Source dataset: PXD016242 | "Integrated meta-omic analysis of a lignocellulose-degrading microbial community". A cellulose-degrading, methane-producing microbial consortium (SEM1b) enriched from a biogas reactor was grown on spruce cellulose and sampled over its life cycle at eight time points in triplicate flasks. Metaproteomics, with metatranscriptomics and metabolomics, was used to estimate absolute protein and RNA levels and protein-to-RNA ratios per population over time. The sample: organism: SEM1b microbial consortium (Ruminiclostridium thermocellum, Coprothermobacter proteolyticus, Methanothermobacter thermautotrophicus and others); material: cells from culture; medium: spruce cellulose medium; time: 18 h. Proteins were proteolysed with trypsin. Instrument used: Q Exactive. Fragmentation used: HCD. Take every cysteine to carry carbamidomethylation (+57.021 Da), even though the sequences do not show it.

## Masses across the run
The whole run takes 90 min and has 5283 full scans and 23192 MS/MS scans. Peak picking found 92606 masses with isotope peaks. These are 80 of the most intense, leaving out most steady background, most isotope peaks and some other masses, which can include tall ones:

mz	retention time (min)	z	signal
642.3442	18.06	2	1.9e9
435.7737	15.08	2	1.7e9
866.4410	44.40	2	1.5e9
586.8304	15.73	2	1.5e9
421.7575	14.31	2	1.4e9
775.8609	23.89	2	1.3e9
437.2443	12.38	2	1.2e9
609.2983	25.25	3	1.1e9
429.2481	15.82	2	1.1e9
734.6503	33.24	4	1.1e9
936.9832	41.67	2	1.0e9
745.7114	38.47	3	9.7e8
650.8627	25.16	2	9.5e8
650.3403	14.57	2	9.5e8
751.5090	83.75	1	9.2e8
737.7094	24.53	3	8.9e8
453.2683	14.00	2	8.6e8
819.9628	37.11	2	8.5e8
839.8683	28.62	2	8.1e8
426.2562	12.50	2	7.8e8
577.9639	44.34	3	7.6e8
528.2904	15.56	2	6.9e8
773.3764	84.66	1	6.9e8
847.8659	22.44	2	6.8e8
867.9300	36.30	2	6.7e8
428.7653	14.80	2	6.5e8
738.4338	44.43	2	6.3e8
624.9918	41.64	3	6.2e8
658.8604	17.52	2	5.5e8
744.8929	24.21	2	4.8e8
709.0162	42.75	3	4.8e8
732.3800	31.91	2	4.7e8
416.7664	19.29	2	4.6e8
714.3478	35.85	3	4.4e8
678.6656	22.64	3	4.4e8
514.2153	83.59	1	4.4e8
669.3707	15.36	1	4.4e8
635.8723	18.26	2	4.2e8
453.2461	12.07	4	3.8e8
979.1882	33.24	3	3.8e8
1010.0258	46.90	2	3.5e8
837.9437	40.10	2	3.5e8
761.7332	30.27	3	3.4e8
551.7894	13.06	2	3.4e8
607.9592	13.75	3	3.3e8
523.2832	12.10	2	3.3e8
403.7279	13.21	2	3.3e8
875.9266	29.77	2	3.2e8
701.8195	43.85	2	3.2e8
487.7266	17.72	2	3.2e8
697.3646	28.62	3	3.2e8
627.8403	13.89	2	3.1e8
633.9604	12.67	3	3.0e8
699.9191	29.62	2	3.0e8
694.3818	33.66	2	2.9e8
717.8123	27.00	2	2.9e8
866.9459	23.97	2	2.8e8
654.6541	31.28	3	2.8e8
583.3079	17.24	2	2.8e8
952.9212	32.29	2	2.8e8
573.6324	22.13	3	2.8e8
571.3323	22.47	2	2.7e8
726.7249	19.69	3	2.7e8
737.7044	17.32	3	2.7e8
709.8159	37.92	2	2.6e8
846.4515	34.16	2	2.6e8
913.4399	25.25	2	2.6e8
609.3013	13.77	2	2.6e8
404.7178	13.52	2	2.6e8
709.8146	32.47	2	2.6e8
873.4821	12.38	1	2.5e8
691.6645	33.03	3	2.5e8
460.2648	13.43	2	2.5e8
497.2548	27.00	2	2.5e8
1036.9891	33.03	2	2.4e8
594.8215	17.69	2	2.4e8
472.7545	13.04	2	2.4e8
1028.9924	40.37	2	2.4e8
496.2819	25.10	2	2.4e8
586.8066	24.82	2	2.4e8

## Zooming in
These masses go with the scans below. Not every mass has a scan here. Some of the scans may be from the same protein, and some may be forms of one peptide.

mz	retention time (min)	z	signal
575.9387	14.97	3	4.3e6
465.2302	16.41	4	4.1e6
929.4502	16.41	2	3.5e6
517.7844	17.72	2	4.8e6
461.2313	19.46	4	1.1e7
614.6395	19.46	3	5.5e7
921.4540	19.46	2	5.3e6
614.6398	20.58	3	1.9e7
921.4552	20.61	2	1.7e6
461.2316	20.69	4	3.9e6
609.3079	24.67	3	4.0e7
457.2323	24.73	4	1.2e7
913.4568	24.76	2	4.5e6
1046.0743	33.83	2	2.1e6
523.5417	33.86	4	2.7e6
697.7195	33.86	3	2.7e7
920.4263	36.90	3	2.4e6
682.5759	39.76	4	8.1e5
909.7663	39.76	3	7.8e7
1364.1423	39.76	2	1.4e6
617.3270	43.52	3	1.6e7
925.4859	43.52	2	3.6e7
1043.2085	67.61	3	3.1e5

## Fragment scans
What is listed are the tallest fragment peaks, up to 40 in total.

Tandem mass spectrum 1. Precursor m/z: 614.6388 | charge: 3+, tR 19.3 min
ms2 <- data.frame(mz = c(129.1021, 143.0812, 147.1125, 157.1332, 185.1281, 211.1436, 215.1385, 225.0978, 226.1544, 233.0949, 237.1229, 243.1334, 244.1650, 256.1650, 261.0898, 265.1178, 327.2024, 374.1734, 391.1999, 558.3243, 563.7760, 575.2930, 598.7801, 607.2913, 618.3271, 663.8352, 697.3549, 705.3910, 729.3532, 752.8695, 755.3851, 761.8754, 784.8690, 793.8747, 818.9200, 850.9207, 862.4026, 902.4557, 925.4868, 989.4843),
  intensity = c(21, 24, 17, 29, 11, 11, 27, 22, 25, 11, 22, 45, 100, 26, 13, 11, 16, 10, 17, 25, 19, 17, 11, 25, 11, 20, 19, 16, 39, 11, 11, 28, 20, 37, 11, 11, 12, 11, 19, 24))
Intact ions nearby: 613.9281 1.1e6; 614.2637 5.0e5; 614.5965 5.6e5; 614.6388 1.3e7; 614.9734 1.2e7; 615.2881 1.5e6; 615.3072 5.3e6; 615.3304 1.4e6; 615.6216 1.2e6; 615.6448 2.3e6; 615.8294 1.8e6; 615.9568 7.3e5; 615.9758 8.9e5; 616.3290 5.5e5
Interpreted peaks: 244.17: y2 | 243.13: internal IE | 729.35: y12++ | 793.87: y13++ | 157.13: internal AI-CO | 761.88: y13-CH4SO++ | 215.14: internal IE-CO | 256.17: b3 | 607.29: y10++ | 226.15: y2-H2O | 989.48: y8 | 143.08: b2 | 225.10: internal SH | 129.10: y1-H2O | 663.84: y11++ | 784.87: y13-H2O++ | 563.78: y9++ | 925.49: y8-CH4SO | 697.35: y12-CH4SO++ | 575.29: y10-CH4SO++ | 391.20: y3 | 147.11: y1 | 327.20: y3-CH4SO | 261.09: internal EM | 233.09: internal EM-CO | 755.39: y6 | 618.33: y5 | 902.46: y7 | 185.13: internal AI | 598.78: y10-NH3++ | 374.17: y3-NH3
Peptide matches:
1. AAIEMLSHSFHNLM(ox)PK, confident, 99%
Source protein: Glucose-6-phosphate isomerase (pgi, A3DBX9, Acetivibrio thermocellus)

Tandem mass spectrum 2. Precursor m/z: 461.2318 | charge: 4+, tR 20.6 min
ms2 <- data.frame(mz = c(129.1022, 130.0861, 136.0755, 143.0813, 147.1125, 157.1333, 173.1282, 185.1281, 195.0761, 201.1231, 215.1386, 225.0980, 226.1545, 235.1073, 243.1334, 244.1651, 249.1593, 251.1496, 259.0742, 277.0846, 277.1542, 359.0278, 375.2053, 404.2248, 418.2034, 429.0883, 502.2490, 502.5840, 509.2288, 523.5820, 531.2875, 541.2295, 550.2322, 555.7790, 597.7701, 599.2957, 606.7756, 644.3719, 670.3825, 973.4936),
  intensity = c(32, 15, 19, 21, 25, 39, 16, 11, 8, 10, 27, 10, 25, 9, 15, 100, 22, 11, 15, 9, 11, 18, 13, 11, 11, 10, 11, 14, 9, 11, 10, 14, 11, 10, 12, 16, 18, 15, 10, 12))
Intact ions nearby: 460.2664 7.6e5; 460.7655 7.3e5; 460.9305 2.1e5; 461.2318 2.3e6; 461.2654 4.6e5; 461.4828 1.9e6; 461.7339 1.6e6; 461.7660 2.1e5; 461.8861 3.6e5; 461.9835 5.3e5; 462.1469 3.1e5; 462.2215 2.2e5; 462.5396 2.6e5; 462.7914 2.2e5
The same neutral mass as scan 1, at another charge. A modification may sit on another residue here, which would move the fragments between the two sites. Shared peaks include scan 1's b2, y1 and y2.
Interpreted peaks: 244.17: y2 | 129.10: y1-H2O | 147.11: y1 | 226.15: y2-H2O | 143.08: b2 | 599.30: y10++ | 130.09: y1-NH3 | 375.21: y3 | 973.49: y8 | 555.78: y9++ | 509.23: internal HSFH
Peptide matches:
1. AAIEM(ox)LSHSFHNLMPK, fairly confident, 90%
Source protein: Glucose-6-phosphate isomerase (pgi, A3DBX9, Acetivibrio thermocellus)

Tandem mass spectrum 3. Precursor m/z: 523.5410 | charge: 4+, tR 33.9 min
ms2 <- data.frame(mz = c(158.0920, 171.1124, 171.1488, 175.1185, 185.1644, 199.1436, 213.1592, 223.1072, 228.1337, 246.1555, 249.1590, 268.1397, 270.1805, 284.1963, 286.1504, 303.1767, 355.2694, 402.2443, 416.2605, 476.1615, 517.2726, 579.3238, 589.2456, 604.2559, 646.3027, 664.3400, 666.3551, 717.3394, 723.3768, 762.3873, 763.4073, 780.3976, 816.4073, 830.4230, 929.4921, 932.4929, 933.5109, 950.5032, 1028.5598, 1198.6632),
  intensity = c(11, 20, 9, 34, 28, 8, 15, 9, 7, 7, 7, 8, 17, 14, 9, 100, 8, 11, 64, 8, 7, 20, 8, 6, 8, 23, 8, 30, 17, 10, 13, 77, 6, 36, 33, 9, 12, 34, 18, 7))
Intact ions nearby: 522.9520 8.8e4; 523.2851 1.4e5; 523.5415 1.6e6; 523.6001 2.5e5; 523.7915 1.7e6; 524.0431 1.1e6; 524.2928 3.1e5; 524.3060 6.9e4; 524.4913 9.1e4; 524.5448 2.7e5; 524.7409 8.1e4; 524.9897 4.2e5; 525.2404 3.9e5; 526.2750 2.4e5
Interpreted peaks: 303.18: y3 | 780.40: y8 | 416.26: y4 | 830.42: b8 | 175.12: y1 | 950.50: y10 | 929.49: b9 | 717.34: b7 | 185.16: internal LV-CO | 579.32: y5 | 1028.56: b10 | 723.38: y7 | 270.18: internal VIG | 213.16: internal LV | 158.09: y1-NH3 | 762.39: y8-H2O | 171.15: internal VV-CO | 286.15: y3-NH3 | 932.49: y10-H2O | 646.30: b6 | 666.36: y6 | 199.14: internal VV | 228.13: internal GIG | 1198.66: b12 | 246.16: y2
Peptide matches:
1. IKSDSDALVVIGIGGSYLGAR, confident, 99%
Source protein: Glucose-6-phosphate isomerase (pgi, A3DBX9, Acetivibrio thermocellus)
Looks chimeric with: IGLVFDIGGR, 2+, precursor 523.80. Ions: 171.11: b2 | 284.20: b3 | 402.24: y4 | 517.27: y5 | 664.34: y6 | 763.41: y7 | 933.51: y9

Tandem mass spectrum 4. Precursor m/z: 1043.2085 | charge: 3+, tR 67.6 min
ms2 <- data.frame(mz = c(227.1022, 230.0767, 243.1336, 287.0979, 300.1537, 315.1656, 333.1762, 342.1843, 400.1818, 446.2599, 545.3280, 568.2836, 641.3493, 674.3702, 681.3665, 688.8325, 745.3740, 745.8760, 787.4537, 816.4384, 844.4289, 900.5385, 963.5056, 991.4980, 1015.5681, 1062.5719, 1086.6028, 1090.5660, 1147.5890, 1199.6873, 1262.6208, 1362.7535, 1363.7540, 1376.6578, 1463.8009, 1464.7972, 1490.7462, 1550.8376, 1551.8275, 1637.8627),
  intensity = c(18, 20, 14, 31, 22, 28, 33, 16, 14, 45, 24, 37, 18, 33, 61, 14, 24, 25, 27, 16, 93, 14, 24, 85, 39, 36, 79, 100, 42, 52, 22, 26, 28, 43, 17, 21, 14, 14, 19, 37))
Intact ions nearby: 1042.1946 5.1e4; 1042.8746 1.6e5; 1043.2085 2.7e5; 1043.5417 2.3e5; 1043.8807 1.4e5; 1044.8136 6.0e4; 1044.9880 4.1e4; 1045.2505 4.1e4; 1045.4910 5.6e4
Interpreted peaks: 1090.57: b9 | 844.43: b7 | 991.50: b8 | 1086.60: y10 | 681.37: b6 | 1199.69: y11 | 446.26: y4 | 1376.66: b12 | 1147.59: b10 | 1015.57: y9 | 1637.86: y15 | 568.28: b5 | 1062.57: a9 | 674.37: y6 | 333.18: y3 | 287.10: internal GN(deam)N | 1363.75: y12 M+1 | 315.17: y3-H2O | 787.45: y7 | 1362.75: y12 | 745.88: b13++ M+1 | 963.51: a8 | 745.37: b13++ | 545.33: y5 | 1262.62: b11 | 300.15: internal IAD | 1464.80: y13 M+1 | 230.08: internal N(deam)N | 227.10: internal PE | 1463.80: y13 | 816.44: a7 | 342.18: b3 | 1550.84: y14 | 900.54: y8 | 243.13: internal EI | 1490.75: b27++ | 400.18: internal GN(deam)NI | 688.83: b12++
Peptide matches:
1. RNAPEIYFVGN(deam)NISSTYIADLLEVIEGK selected as M+1, fairly confident, 85%
2. RNAPEIYFVGNN(deam)ISSTYIADLLEVIEGK selected as M+1, doubtful, 5%
Source protein: Glucose-6-phosphate isomerase (pgi, A3DBX9, Acetivibrio thermocellus)

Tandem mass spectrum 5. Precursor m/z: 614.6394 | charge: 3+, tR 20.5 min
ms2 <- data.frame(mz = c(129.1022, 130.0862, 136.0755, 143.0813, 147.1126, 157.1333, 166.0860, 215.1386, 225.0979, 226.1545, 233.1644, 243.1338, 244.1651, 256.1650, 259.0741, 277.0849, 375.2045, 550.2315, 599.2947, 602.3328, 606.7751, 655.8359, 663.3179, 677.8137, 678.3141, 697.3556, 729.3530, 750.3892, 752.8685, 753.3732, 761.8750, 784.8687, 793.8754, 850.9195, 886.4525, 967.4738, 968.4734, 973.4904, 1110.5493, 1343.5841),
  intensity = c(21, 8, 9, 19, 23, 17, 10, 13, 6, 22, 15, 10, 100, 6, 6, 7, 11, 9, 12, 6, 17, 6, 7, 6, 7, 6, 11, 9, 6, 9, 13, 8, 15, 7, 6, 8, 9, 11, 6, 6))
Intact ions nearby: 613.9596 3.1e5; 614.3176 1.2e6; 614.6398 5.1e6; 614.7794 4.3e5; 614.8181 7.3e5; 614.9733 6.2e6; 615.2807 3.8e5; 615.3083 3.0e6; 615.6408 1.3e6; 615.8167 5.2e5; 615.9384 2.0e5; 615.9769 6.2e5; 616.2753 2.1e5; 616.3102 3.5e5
Same neutral mass as scan 2, in a different charge state and at about the same time. The peaks in common include scan 2's b2, y1, y2, y3, y8 and y10++.
Interpreted peaks: 244.17: y2 | 147.11: y1 | 226.15: y2-H2O | 129.10: y1-H2O | 143.08: b2 | 793.88: y13++ | 215.14: internal IE-CO | 761.88: y13-CH4SO++ | 599.29: y10++ | 375.20: y3 | 729.35: y12++ | 973.49: y8 | 243.13: internal IE | 130.09: y1-NH3 | 784.87: y13-H2O++ | 277.08: internal EM(ox) | 678.31: b12++ M+1 | 886.45: y7 | 256.17: b3 | 1110.55: y9 | 602.33: y5 | 225.10: internal SH | 677.81: b12++ | 655.84: y11++ | 697.36: y12-CH4SO++ | 259.07: internal EM(ox)-H2O
Peptide matches:
1. AAIEM(ox)LSHSFHNLMPK, confident, 99%
Source protein: Glucose-6-phosphate isomerase (pgi, A3DBX9, Acetivibrio thermocellus)

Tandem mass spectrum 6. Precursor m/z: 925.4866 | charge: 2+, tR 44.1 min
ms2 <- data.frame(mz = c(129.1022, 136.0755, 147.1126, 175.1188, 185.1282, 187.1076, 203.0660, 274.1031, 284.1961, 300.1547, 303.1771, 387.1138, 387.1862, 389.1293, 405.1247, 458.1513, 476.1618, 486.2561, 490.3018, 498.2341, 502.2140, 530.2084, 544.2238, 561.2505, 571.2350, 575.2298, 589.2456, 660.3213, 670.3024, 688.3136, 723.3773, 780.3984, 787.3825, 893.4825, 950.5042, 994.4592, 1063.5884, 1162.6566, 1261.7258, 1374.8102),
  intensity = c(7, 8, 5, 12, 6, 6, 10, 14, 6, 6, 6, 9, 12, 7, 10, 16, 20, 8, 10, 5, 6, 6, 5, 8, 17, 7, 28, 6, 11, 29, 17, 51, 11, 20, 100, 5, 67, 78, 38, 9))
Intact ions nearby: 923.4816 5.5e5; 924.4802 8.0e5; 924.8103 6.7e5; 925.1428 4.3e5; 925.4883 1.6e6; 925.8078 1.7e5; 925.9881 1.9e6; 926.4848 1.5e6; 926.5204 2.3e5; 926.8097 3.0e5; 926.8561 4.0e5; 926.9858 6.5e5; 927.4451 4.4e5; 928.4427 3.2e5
Compared with scan 3, the neutral mass is about 241.18 Da lighter. The peaks in common include scan 3's y1, y3, y7, y8 and y10. Shifted by that mass: scan 3's b6 to 405.12 (b4 here), b7 to 476.16 (b5 here), b8 to 589.25 (b6 here), b9 to 688.31 (b7 here), b10 to 787.38 (b8 here).
Interpreted peaks: 950.50: y10 | 1162.66: y12 | 1063.59: y11 | 780.40: y8 | 1261.73: y13 | 688.31: b7 | 589.25: b6 | 476.16: b5 | 893.48: y9 | 571.24: b6-H2O | 723.38: y7 | 458.15: b5-H2O | 274.10: internal SDA | 175.12: y1 | 387.19: internal SDAL | 787.38: b8 | 670.30: b7-H2O | 203.07: b2 | 405.12: b4 | 387.11: b4-H2O | 1374.81: y14 | 561.25: a6 | 136.08: Y immonium | 389.13: internal DSDA | 284.20: internal ALV | 300.15: internal DAL | 303.18: y3 | 185.13: internal AL | 660.32: a7
Peptide matches:
1. SDSDALVVIGIGGSYLGAR, confident, 99%
Source protein: Glucose-6-phosphate isomerase (pgi, A3DBX9, Acetivibrio thermocellus)

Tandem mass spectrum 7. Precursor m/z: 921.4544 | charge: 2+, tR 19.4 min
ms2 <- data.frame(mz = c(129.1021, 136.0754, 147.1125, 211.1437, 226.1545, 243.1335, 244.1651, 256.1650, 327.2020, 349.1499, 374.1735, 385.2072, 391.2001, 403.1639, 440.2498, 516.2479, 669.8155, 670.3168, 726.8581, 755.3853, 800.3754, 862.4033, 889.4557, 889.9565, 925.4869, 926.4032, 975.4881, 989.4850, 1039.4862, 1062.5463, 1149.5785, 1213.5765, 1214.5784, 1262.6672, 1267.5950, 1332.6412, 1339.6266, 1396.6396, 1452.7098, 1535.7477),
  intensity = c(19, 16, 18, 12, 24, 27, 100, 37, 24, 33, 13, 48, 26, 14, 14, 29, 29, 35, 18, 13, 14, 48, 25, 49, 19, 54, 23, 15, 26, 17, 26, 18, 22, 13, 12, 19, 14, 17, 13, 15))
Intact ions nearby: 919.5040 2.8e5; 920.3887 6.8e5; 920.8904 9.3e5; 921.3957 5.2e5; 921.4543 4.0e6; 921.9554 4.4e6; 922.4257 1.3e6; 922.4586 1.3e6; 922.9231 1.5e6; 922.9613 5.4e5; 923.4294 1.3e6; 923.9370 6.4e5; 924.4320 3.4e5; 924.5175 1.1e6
Same neutral mass as scan 1, in a different charge state and at about the same time. Recurring here: that scan's b3, y1, y2, y3, y6 and y8.
Interpreted peaks: 244.17: y2 | 889.96: parent-CH4SO++ M+1 | 385.21: b4 | 256.17: b3 | 670.32: b12++ M+1 | 516.25: b5 | 669.82: b12++ | 1149.58: y10-CH4SO | 391.20: y3 | 889.46: parent-CH4SO++ | 226.15: y2-H2O | 327.20: y3-CH4SO | 1214.58: y10 M+1 | 129.10: y1-H2O | 925.49: y8-CH4SO | 147.11: y1 | 1213.58: y10 | 1062.55: y9-CH4SO | 989.49: y8 | 1262.67: y11-CH4SO | 374.17: y3-NH3 | 755.39: y6
Peptide matches:
1. AAIEMLSHSFHNLM(ox)PK, confident, 99%
Source protein: Glucose-6-phosphate isomerase (pgi, A3DBX9, Acetivibrio thermocellus)
Looks chimeric with: YGQVEEVLPAM(ox)GYSER, 2+, precursor 922.43. Ions: 349.15: b3 | 926.40: y8 | 1039.49: y9 | 1267.60: y11 | 1396.64: y12

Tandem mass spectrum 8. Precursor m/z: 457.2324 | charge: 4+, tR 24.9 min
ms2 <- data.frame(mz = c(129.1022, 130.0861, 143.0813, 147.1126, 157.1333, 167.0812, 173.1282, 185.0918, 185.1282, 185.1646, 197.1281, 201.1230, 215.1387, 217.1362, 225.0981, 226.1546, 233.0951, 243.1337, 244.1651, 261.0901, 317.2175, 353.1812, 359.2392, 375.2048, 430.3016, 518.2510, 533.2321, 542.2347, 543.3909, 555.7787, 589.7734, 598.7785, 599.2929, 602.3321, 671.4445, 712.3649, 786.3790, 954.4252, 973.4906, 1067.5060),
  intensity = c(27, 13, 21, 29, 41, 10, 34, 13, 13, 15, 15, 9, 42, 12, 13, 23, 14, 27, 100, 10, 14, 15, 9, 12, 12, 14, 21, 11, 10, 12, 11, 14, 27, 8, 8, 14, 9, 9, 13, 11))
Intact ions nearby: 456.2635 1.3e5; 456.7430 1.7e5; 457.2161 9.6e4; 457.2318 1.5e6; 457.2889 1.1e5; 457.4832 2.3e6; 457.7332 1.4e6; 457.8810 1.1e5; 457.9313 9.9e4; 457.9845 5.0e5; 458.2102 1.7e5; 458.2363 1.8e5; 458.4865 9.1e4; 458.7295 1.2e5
Compared with scan 7, this peptide measures about 15.99 Da lighter. The peaks in common include scan 7's y1 and y2. Moved by the same mass: that scan's y3 to 375.20, y8 to 973.49.
Interpreted peaks: 244.17: y2 | 147.11: y1 | 129.10: y1-H2O | 599.29: y10++ | 226.15: y2-H2O | 143.08: b2 | 973.49: y8 | 130.09: y1-NH3 | 375.20: y3 | 555.78: y9++ | 602.33: y5
Peptide matches:
1. AAIEMLSHSFHNLMPK, confident, 99%
Source protein: Glucose-6-phosphate isomerase (pgi, A3DBX9, Acetivibrio thermocellus)

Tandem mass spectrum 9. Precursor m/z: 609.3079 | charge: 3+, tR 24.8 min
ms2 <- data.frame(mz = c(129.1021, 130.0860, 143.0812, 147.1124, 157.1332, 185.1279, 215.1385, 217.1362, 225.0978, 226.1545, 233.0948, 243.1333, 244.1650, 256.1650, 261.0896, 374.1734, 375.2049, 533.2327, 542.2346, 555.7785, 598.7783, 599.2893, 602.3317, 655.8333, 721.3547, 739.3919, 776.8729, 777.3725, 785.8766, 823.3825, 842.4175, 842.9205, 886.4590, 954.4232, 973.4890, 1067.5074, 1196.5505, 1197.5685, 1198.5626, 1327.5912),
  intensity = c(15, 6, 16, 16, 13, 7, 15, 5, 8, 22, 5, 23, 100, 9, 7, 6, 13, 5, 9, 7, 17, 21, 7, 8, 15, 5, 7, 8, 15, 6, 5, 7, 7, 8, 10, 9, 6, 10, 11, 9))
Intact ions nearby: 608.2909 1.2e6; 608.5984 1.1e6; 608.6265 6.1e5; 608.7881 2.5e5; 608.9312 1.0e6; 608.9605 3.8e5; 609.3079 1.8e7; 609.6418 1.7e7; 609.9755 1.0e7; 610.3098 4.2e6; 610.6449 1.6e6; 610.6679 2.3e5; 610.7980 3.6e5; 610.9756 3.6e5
Same neutral mass as scan 8, in a different charge state and at about the same time. Recurring here: that scan's b2, y1, y2, y3, y5, y8, y9++ and y10++.
Interpreted peaks: 244.17: y2 | 243.13: internal IE | 226.15: y2-H2O | 599.29: y10++ | 147.11: y1 | 143.08: b2 | 215.14: internal IE-CO | 785.88: y13++ | 129.10: y1-H2O | 721.35: y12++ | 157.13: internal AI-CO | 375.20: y3 | 973.49: y8 | 256.17: b3 | 225.10: internal SH | 777.37: y13-H2O++ M+1 | 655.83: y11++ | 185.13: internal AI | 261.09: internal EM | 602.33: y5 | 886.46: y7 | 555.78: y9++ | 776.87: y13-H2O++ | 842.92: y14++ M+1 | 374.17: internal IEM | 130.09: y1-NH3 | 233.09: internal EM-CO | 842.42: y14++ | 739.39: y6
Peptide matches:
1. AAIEMLSHSFHNLMPK, confident, 99%
Source protein: Glucose-6-phosphate isomerase (pgi, A3DBX9, Acetivibrio thermocellus)

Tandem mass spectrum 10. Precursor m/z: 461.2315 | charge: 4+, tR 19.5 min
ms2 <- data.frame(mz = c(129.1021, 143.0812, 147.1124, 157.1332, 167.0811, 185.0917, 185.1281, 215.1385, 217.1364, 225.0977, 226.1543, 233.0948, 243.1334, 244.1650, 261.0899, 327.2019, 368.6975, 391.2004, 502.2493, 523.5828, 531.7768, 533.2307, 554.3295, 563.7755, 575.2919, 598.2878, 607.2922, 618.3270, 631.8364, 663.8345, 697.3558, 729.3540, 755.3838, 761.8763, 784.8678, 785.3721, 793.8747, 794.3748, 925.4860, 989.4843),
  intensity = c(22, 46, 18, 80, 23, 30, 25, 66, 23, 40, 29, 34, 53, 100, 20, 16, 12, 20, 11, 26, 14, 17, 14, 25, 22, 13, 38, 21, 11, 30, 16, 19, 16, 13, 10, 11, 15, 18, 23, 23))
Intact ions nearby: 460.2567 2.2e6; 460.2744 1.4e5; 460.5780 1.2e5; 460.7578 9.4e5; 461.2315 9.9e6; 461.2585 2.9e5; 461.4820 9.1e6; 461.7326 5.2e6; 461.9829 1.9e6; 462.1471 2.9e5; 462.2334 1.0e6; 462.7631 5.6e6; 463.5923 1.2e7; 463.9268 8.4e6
Same neutral mass as scan 5, at another charge. A modification may sit on another residue here, which would move the fragments between the two sites. Recurring here: that scan's b2, y1, y2, y12++ and y13++.
Interpreted peaks: 244.17: y2 | 143.08: b2 | 607.29: y10++ | 663.83: y11++ | 226.15: y2-H2O | 563.78: y9++ | 925.49: y8-CH4SO | 989.48: y8 | 129.10: y1-H2O | 575.29: y10-CH4SO++ | 618.33: y5 | 391.20: y3 | 729.35: y12++ | 147.11: y1 | 794.37: y13++ M+1 | 755.38: y6 | 697.36: y12-CH4SO++ | 327.20: y3-CH4SO | 793.87: y13++ | 531.78: y9-CH4SO++ | 554.33: y5-CH4SO | 761.88: y13-CH4SO++ | 598.29: y10-H2O++ | 785.37: y13-H2O++ M+1 | 631.84: y11-CH4SO++ | 784.87: y13-H2O++
Peptide matches:
1. AAIEMLSHSFHNLM(ox)PK, confident, 99%
Source protein: Glucose-6-phosphate isomerase (pgi, A3DBX9, Acetivibrio thermocellus)

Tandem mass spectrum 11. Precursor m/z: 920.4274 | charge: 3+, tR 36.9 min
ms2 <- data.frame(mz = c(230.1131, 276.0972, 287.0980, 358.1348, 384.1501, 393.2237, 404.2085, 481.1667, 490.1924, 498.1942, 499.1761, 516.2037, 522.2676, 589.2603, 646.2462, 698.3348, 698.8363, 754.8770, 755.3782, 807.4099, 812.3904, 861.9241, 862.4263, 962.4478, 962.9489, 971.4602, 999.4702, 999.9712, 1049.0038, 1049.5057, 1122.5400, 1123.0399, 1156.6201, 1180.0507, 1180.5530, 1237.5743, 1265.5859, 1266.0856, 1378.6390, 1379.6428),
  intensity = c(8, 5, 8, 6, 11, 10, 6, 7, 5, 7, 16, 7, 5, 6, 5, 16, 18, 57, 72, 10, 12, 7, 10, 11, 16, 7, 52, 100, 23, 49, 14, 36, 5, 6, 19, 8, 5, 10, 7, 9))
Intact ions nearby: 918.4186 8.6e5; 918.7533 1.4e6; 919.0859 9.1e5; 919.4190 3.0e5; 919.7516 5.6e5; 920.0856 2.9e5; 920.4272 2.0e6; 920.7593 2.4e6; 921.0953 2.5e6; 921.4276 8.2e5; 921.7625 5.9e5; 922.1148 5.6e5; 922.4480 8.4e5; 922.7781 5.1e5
Interpreted peaks: 999.97: y16++ M+1 | 755.38: y12++ M+1 | 754.88: y12++ | 999.47: y16++ | 1049.51: y17++ M+1 | 1123.04: y18++ M+1 | 1049.00: y17++ | 698.84: y11++ M+1 | 499.18: b6-NH3 | 962.95: y15-NH3++ M+1 | 698.33: y11++ | 1122.54: y18++ | 812.39: y13++ | 384.15: b5-NH3 | 962.45: y15-NH3++ | 807.41: y6 | 1266.09: y21++ M+1 | 393.22: y3 | 862.43: y14++ M+1 | 1379.64: y11-NH3 M+1 | 230.11: b3 | 287.10: internal GND | 516.20: b6 | 498.19: b6-H2O | 1378.64: y11-NH3 | 861.92: y14++ | 404.21: y6++ | 1180.05: y19++ | 358.13: internal AGND | 589.26: internal PVNYD | 276.10: internal GW(diox) | 490.19: internal GW(diox)VD | 646.25: b7-NH3 | 522.27: y4 | 1265.59: y21++
Peptide matches:
1. TGAGNDFVGW(diox)VDLPVNYDREEFAR, fairly confident, 85%
2. something else, doubtful, 15%
Source protein: Glucose-6-phosphate isomerase (pgi, A3DBX9, Acetivibrio thermocellus)

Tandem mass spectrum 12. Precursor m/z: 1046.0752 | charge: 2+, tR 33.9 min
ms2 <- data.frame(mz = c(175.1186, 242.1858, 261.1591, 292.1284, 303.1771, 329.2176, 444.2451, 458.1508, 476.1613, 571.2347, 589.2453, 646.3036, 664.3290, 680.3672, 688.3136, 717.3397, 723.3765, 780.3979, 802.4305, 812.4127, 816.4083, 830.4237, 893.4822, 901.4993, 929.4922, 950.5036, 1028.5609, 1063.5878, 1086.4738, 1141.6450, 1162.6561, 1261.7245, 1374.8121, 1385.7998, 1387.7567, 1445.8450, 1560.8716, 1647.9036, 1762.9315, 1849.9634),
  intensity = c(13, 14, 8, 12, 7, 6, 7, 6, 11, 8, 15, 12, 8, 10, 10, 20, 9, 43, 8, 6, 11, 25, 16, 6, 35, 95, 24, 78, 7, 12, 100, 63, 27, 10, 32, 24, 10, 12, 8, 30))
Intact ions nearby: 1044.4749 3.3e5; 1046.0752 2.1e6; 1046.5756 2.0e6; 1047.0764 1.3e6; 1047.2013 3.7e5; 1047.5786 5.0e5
Same neutral mass as scan 3, at another charge and at about the same time. Shared peaks include that scan's b8, b9, b10, y1, y3, y7, y8 and y10.
Interpreted peaks: 1162.66: y12 | 950.50: y10 | 1063.59: y11 | 1261.72: y13 | 780.40: y8 | 929.49: b9 | 1849.96: y19 | 1374.81: y14 | 830.42: b8 | 1445.85: y15 | 1028.56: b10 | 717.34: b7 | 893.48: y9 | 242.19: b2 | 175.12: y1 | 1141.65: b11 | 646.30: b6 | 1647.90: y17 | 1560.87: y16 | 723.38: y7 | 802.43: a8 | 1762.93: y18 | 444.25: b4 | 303.18: y3 | 901.50: a9 | 329.22: b3 | 812.41: b8-H2O
Peptide matches:
1. IKSDSDALVVIGIGGSYLGAR, confident, 99%
Source protein: Glucose-6-phosphate isomerase (pgi, A3DBX9, Acetivibrio thermocellus)

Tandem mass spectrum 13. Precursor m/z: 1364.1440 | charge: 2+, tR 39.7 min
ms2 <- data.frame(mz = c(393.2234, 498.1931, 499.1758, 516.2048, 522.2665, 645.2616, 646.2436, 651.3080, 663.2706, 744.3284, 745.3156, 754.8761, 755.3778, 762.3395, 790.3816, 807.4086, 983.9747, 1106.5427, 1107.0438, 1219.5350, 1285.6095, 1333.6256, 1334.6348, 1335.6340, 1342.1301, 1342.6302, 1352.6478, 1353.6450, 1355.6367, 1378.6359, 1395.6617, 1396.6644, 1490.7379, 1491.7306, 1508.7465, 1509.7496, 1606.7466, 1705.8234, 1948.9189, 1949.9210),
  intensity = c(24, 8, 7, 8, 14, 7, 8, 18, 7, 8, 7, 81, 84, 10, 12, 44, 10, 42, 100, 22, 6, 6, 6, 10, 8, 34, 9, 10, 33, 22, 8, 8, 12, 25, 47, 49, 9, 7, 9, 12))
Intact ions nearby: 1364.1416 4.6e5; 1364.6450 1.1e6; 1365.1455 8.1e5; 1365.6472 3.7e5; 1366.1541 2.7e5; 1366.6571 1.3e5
Against scan 11, the neutral mass is about 31.99 Da lighter. Shared peaks include scan 11's b6, y3, y4, y6 and y12++. Shifted by that mass, divided by the ion's charge: that scan's y18++ to 1106.54.
Interpreted peaks: 1107.04: y18++ M+1 | 755.38: y12++ M+1 | 754.88: y12++ | 1509.75: y12 M+1 | 1508.75: y12 | 807.41: y6 | 1106.54: y18++ | 1355.64: parent-NH3++ | 1491.73: y12-NH3 | 393.22: y3 | 1219.54: b12 | 1378.64: y11-NH3 | 651.31: y5 | 522.27: y4 | 1949.92: y16-NH3 M+1 | 790.38: y6-NH3 | 1490.74: y12-H2O | 762.34: b8 | 1606.75: y13-NH3 | 1948.92: y16-NH3 | 516.20: b6 | 646.24: b7-NH3 | 498.19: b6-H2O | 744.33: b8-H2O | 1396.66: y11 M+1 | 1395.66: y11 | 499.18: b6-NH3 | 645.26: b7-H2O | 1705.82: y14-NH3 | 663.27: b7 | 745.32: b8-NH3
Peptide matches:
1. TGAGNDFVGWVDLPVNYDREEFAR, fairly confident, 90%
Source protein: Glucose-6-phosphate isomerase (pgi, A3DBX9, Acetivibrio thermocellus)

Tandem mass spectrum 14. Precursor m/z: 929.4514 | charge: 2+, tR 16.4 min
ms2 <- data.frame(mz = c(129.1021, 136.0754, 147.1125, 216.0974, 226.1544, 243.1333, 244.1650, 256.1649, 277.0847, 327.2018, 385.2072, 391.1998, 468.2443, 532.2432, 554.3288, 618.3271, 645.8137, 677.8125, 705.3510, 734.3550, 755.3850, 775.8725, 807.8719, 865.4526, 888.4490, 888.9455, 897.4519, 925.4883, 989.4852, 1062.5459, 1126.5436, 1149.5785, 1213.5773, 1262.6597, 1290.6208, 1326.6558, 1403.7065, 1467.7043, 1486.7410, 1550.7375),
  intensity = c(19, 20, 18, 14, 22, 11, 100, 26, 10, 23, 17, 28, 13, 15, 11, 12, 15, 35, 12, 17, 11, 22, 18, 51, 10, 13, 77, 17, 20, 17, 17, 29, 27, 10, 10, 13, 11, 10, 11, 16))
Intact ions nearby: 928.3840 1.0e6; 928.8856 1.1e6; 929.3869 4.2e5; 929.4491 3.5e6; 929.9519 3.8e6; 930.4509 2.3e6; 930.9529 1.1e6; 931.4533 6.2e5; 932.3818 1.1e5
Against scan 2, this peptide measures about 15.99 Da heavier. The peaks in common include that scan's y1 and y2. Moved by the same mass: scan 2's y3 to 391.20, y8 to 989.49.
Interpreted peaks: 244.17: y2 | 897.45: parent-CH4SO++ | 677.81: b12++ | 1149.58: y10-CH4SO | 391.20: y3 | 1213.58: y10 | 256.16: b3 | 327.20: y3-CH4SO | 226.15: y2-H2O | 989.49: y8 | 129.10: y1-H2O | 807.87: b14++ | 147.11: y1 | 385.21: b4 | 925.49: y8-CH4SO | 1062.55: y9-CH4SO | 734.36: b13++ | 1126.54: y9 | 1550.74: b14-CH4SO | 532.24: b5 | 468.24: b5-CH4SO | 1326.66: y11 | 618.33: y5 | 554.33: y5-CH4SO | 755.39: y6 | 243.13: internal IE | 1403.71: b13-CH4SO | 1290.62: b12-CH4SO | 277.08: internal EM(ox) | 1262.66: y11-CH4SO | 1467.70: b13
Peptide matches:
1. AAIEM(ox)LSHSFHNLM(ox)PK, confident, 99%
Source protein: Glucose-6-phosphate isomerase (pgi, A3DBX9, Acetivibrio thermocellus)

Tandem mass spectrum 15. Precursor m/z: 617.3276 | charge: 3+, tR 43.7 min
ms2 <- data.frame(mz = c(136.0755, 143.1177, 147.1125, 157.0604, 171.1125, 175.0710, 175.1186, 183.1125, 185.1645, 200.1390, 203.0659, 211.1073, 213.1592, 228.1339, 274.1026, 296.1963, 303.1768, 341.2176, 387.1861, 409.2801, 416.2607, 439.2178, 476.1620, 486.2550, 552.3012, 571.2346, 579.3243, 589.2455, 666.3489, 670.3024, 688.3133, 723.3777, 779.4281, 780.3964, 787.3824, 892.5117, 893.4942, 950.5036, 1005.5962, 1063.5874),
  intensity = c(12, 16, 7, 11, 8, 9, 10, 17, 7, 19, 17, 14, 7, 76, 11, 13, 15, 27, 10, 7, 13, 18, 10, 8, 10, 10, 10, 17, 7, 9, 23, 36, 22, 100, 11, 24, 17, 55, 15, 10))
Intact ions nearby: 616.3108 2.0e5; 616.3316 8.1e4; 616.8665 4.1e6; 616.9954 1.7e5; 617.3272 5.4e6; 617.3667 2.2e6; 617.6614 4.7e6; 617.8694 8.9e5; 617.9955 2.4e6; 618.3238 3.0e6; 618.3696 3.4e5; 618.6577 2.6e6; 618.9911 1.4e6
The same neutral mass as scan 6, in a different charge state and at about the same time. Recurring here: that scan's b7, b8, y1, y3, y7, y8, y10 and y11.
Interpreted peaks: 780.40: y8 | 228.13: internal GIG | 950.50: y10 | 723.38: y7 | 341.22: internal IGIG | 688.31: b7 | 589.25: b6 | 203.07: b2 | 143.12: internal IG-CO | 303.18: y3 | 416.26: y4 | 136.08: Y immonium | 274.10: internal SDA | 787.38: b8 | 571.23: b6-H2O | 476.16: b5 | 1063.59: y11 | 175.12: y1 | 579.32: y5 | 387.19: internal SDAL | 670.30: b7-H2O | 175.07: a2 | 171.11: internal IG | 185.16: internal LV-CO | 213.16: internal LV | 666.35: y6
Peptide matches:
1. SDSDALVVIGIGGSYLGAR, confident, 99%
Source protein: Glucose-6-phosphate isomerase (pgi, A3DBX9, Acetivibrio thermocellus)

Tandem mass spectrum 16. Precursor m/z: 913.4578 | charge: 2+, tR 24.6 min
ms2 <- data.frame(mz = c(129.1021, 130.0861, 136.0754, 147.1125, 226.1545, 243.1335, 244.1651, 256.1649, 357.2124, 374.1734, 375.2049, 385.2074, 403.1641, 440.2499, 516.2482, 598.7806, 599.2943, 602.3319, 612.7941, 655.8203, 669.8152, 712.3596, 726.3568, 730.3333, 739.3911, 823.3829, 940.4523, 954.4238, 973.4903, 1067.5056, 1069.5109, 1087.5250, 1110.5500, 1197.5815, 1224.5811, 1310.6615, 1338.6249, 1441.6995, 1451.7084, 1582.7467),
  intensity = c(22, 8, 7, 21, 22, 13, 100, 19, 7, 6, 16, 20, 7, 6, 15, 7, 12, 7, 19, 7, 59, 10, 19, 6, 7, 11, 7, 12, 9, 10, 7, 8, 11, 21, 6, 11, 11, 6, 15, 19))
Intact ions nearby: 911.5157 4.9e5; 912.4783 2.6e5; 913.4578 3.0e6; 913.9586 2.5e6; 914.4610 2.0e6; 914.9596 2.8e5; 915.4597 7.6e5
Same neutral mass as scan 8, in a different charge state and at about the same time. The peaks in common include that scan's y1, y2, y3, y5, y8 and y10++.
Interpreted peaks: 244.17: y2 | 669.82: b12++ | 129.10: y1-H2O | 226.15: y2-H2O | 1197.58: y10 | 147.11: y1 | 385.21: b4 | 1582.75: b14 | 612.79: b11++ | 256.16: b3 | 726.36: b13++ | 375.20: y3 | 1451.71: b13 | 516.25: b5 | 243.13: internal IE | 599.29: y10++ | 1110.55: y9 | 1338.62: b12 | 1310.66: y11 | 973.49: y8 | 1087.53: b10 | 130.09: y1-NH3 | 739.39: y6 | 602.33: y5 | 1069.51: b10-H2O | 940.45: b9 | 357.21: a4 | 1441.70: y12 | 1224.58: b11 | 374.17: internal IEM
Peptide matches:
1. AAIEMLSHSFHNLMPK, confident, 99%
Source protein: Glucose-6-phosphate isomerase (pgi, A3DBX9, Acetivibrio thermocellus)

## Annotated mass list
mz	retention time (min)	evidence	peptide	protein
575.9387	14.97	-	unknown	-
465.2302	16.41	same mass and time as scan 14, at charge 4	AAIEM(ox)LSHSFHNLM(ox)PK	pgi
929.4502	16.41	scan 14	AAIEM(ox)LSHSFHNLM(ox)PK	pgi
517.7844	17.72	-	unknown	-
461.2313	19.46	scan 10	AAIEMLSHSFHNLM(ox)PK	pgi
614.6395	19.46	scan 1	AAIEMLSHSFHNLM(ox)PK	pgi
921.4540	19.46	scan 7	AAIEMLSHSFHNLM(ox)PK	pgi
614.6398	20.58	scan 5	AAIEM(ox)LSHSFHNLMPK	pgi
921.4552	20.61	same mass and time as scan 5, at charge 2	AAIEM(ox)LSHSFHNLMPK	pgi
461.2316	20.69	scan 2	AAIEM(ox)LSHSFHNLMPK	pgi
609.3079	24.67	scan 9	AAIEMLSHSFHNLMPK	pgi
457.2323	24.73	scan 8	AAIEMLSHSFHNLMPK	pgi
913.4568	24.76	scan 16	AAIEMLSHSFHNLMPK	pgi
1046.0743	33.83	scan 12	IKSDSDALVVIGIGGSYLGAR	pgi
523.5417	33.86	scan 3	IKSDSDALVVIGIGGSYLGAR	pgi
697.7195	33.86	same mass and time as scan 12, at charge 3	IKSDSDALVVIGIGGSYLGAR	pgi
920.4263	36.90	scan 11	TGAGNDFVGW(diox)VDLPVNYDREEFAR	pgi
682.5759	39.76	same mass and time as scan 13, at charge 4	TGAGNDFVGWVDLPVNYDREEFAR	pgi
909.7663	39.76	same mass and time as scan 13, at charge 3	TGAGNDFVGWVDLPVNYDREEFAR	pgi
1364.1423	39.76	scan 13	TGAGNDFVGWVDLPVNYDREEFAR	pgi
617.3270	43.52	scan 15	SDSDALVVIGIGGSYLGAR	pgi
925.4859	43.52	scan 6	SDSDALVVIGIGGSYLGAR	pgi
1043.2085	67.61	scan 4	RNAPEIYFVGN(deam)NISSTYIADLLEVIEGK selected as M+1	pgi

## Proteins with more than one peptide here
- Scans 1, 2, 3, 4, 5, 6, 7, 8, 9, 10, 11, 12, 13, 14, 15 and 16: 5 peptides of Glucose-6-phosphate isomerase (pgi, A3DBX9, Acetivibrio thermocellus). These scans cover residues 38-61, 69-105 and 108-135 of its 448 residues.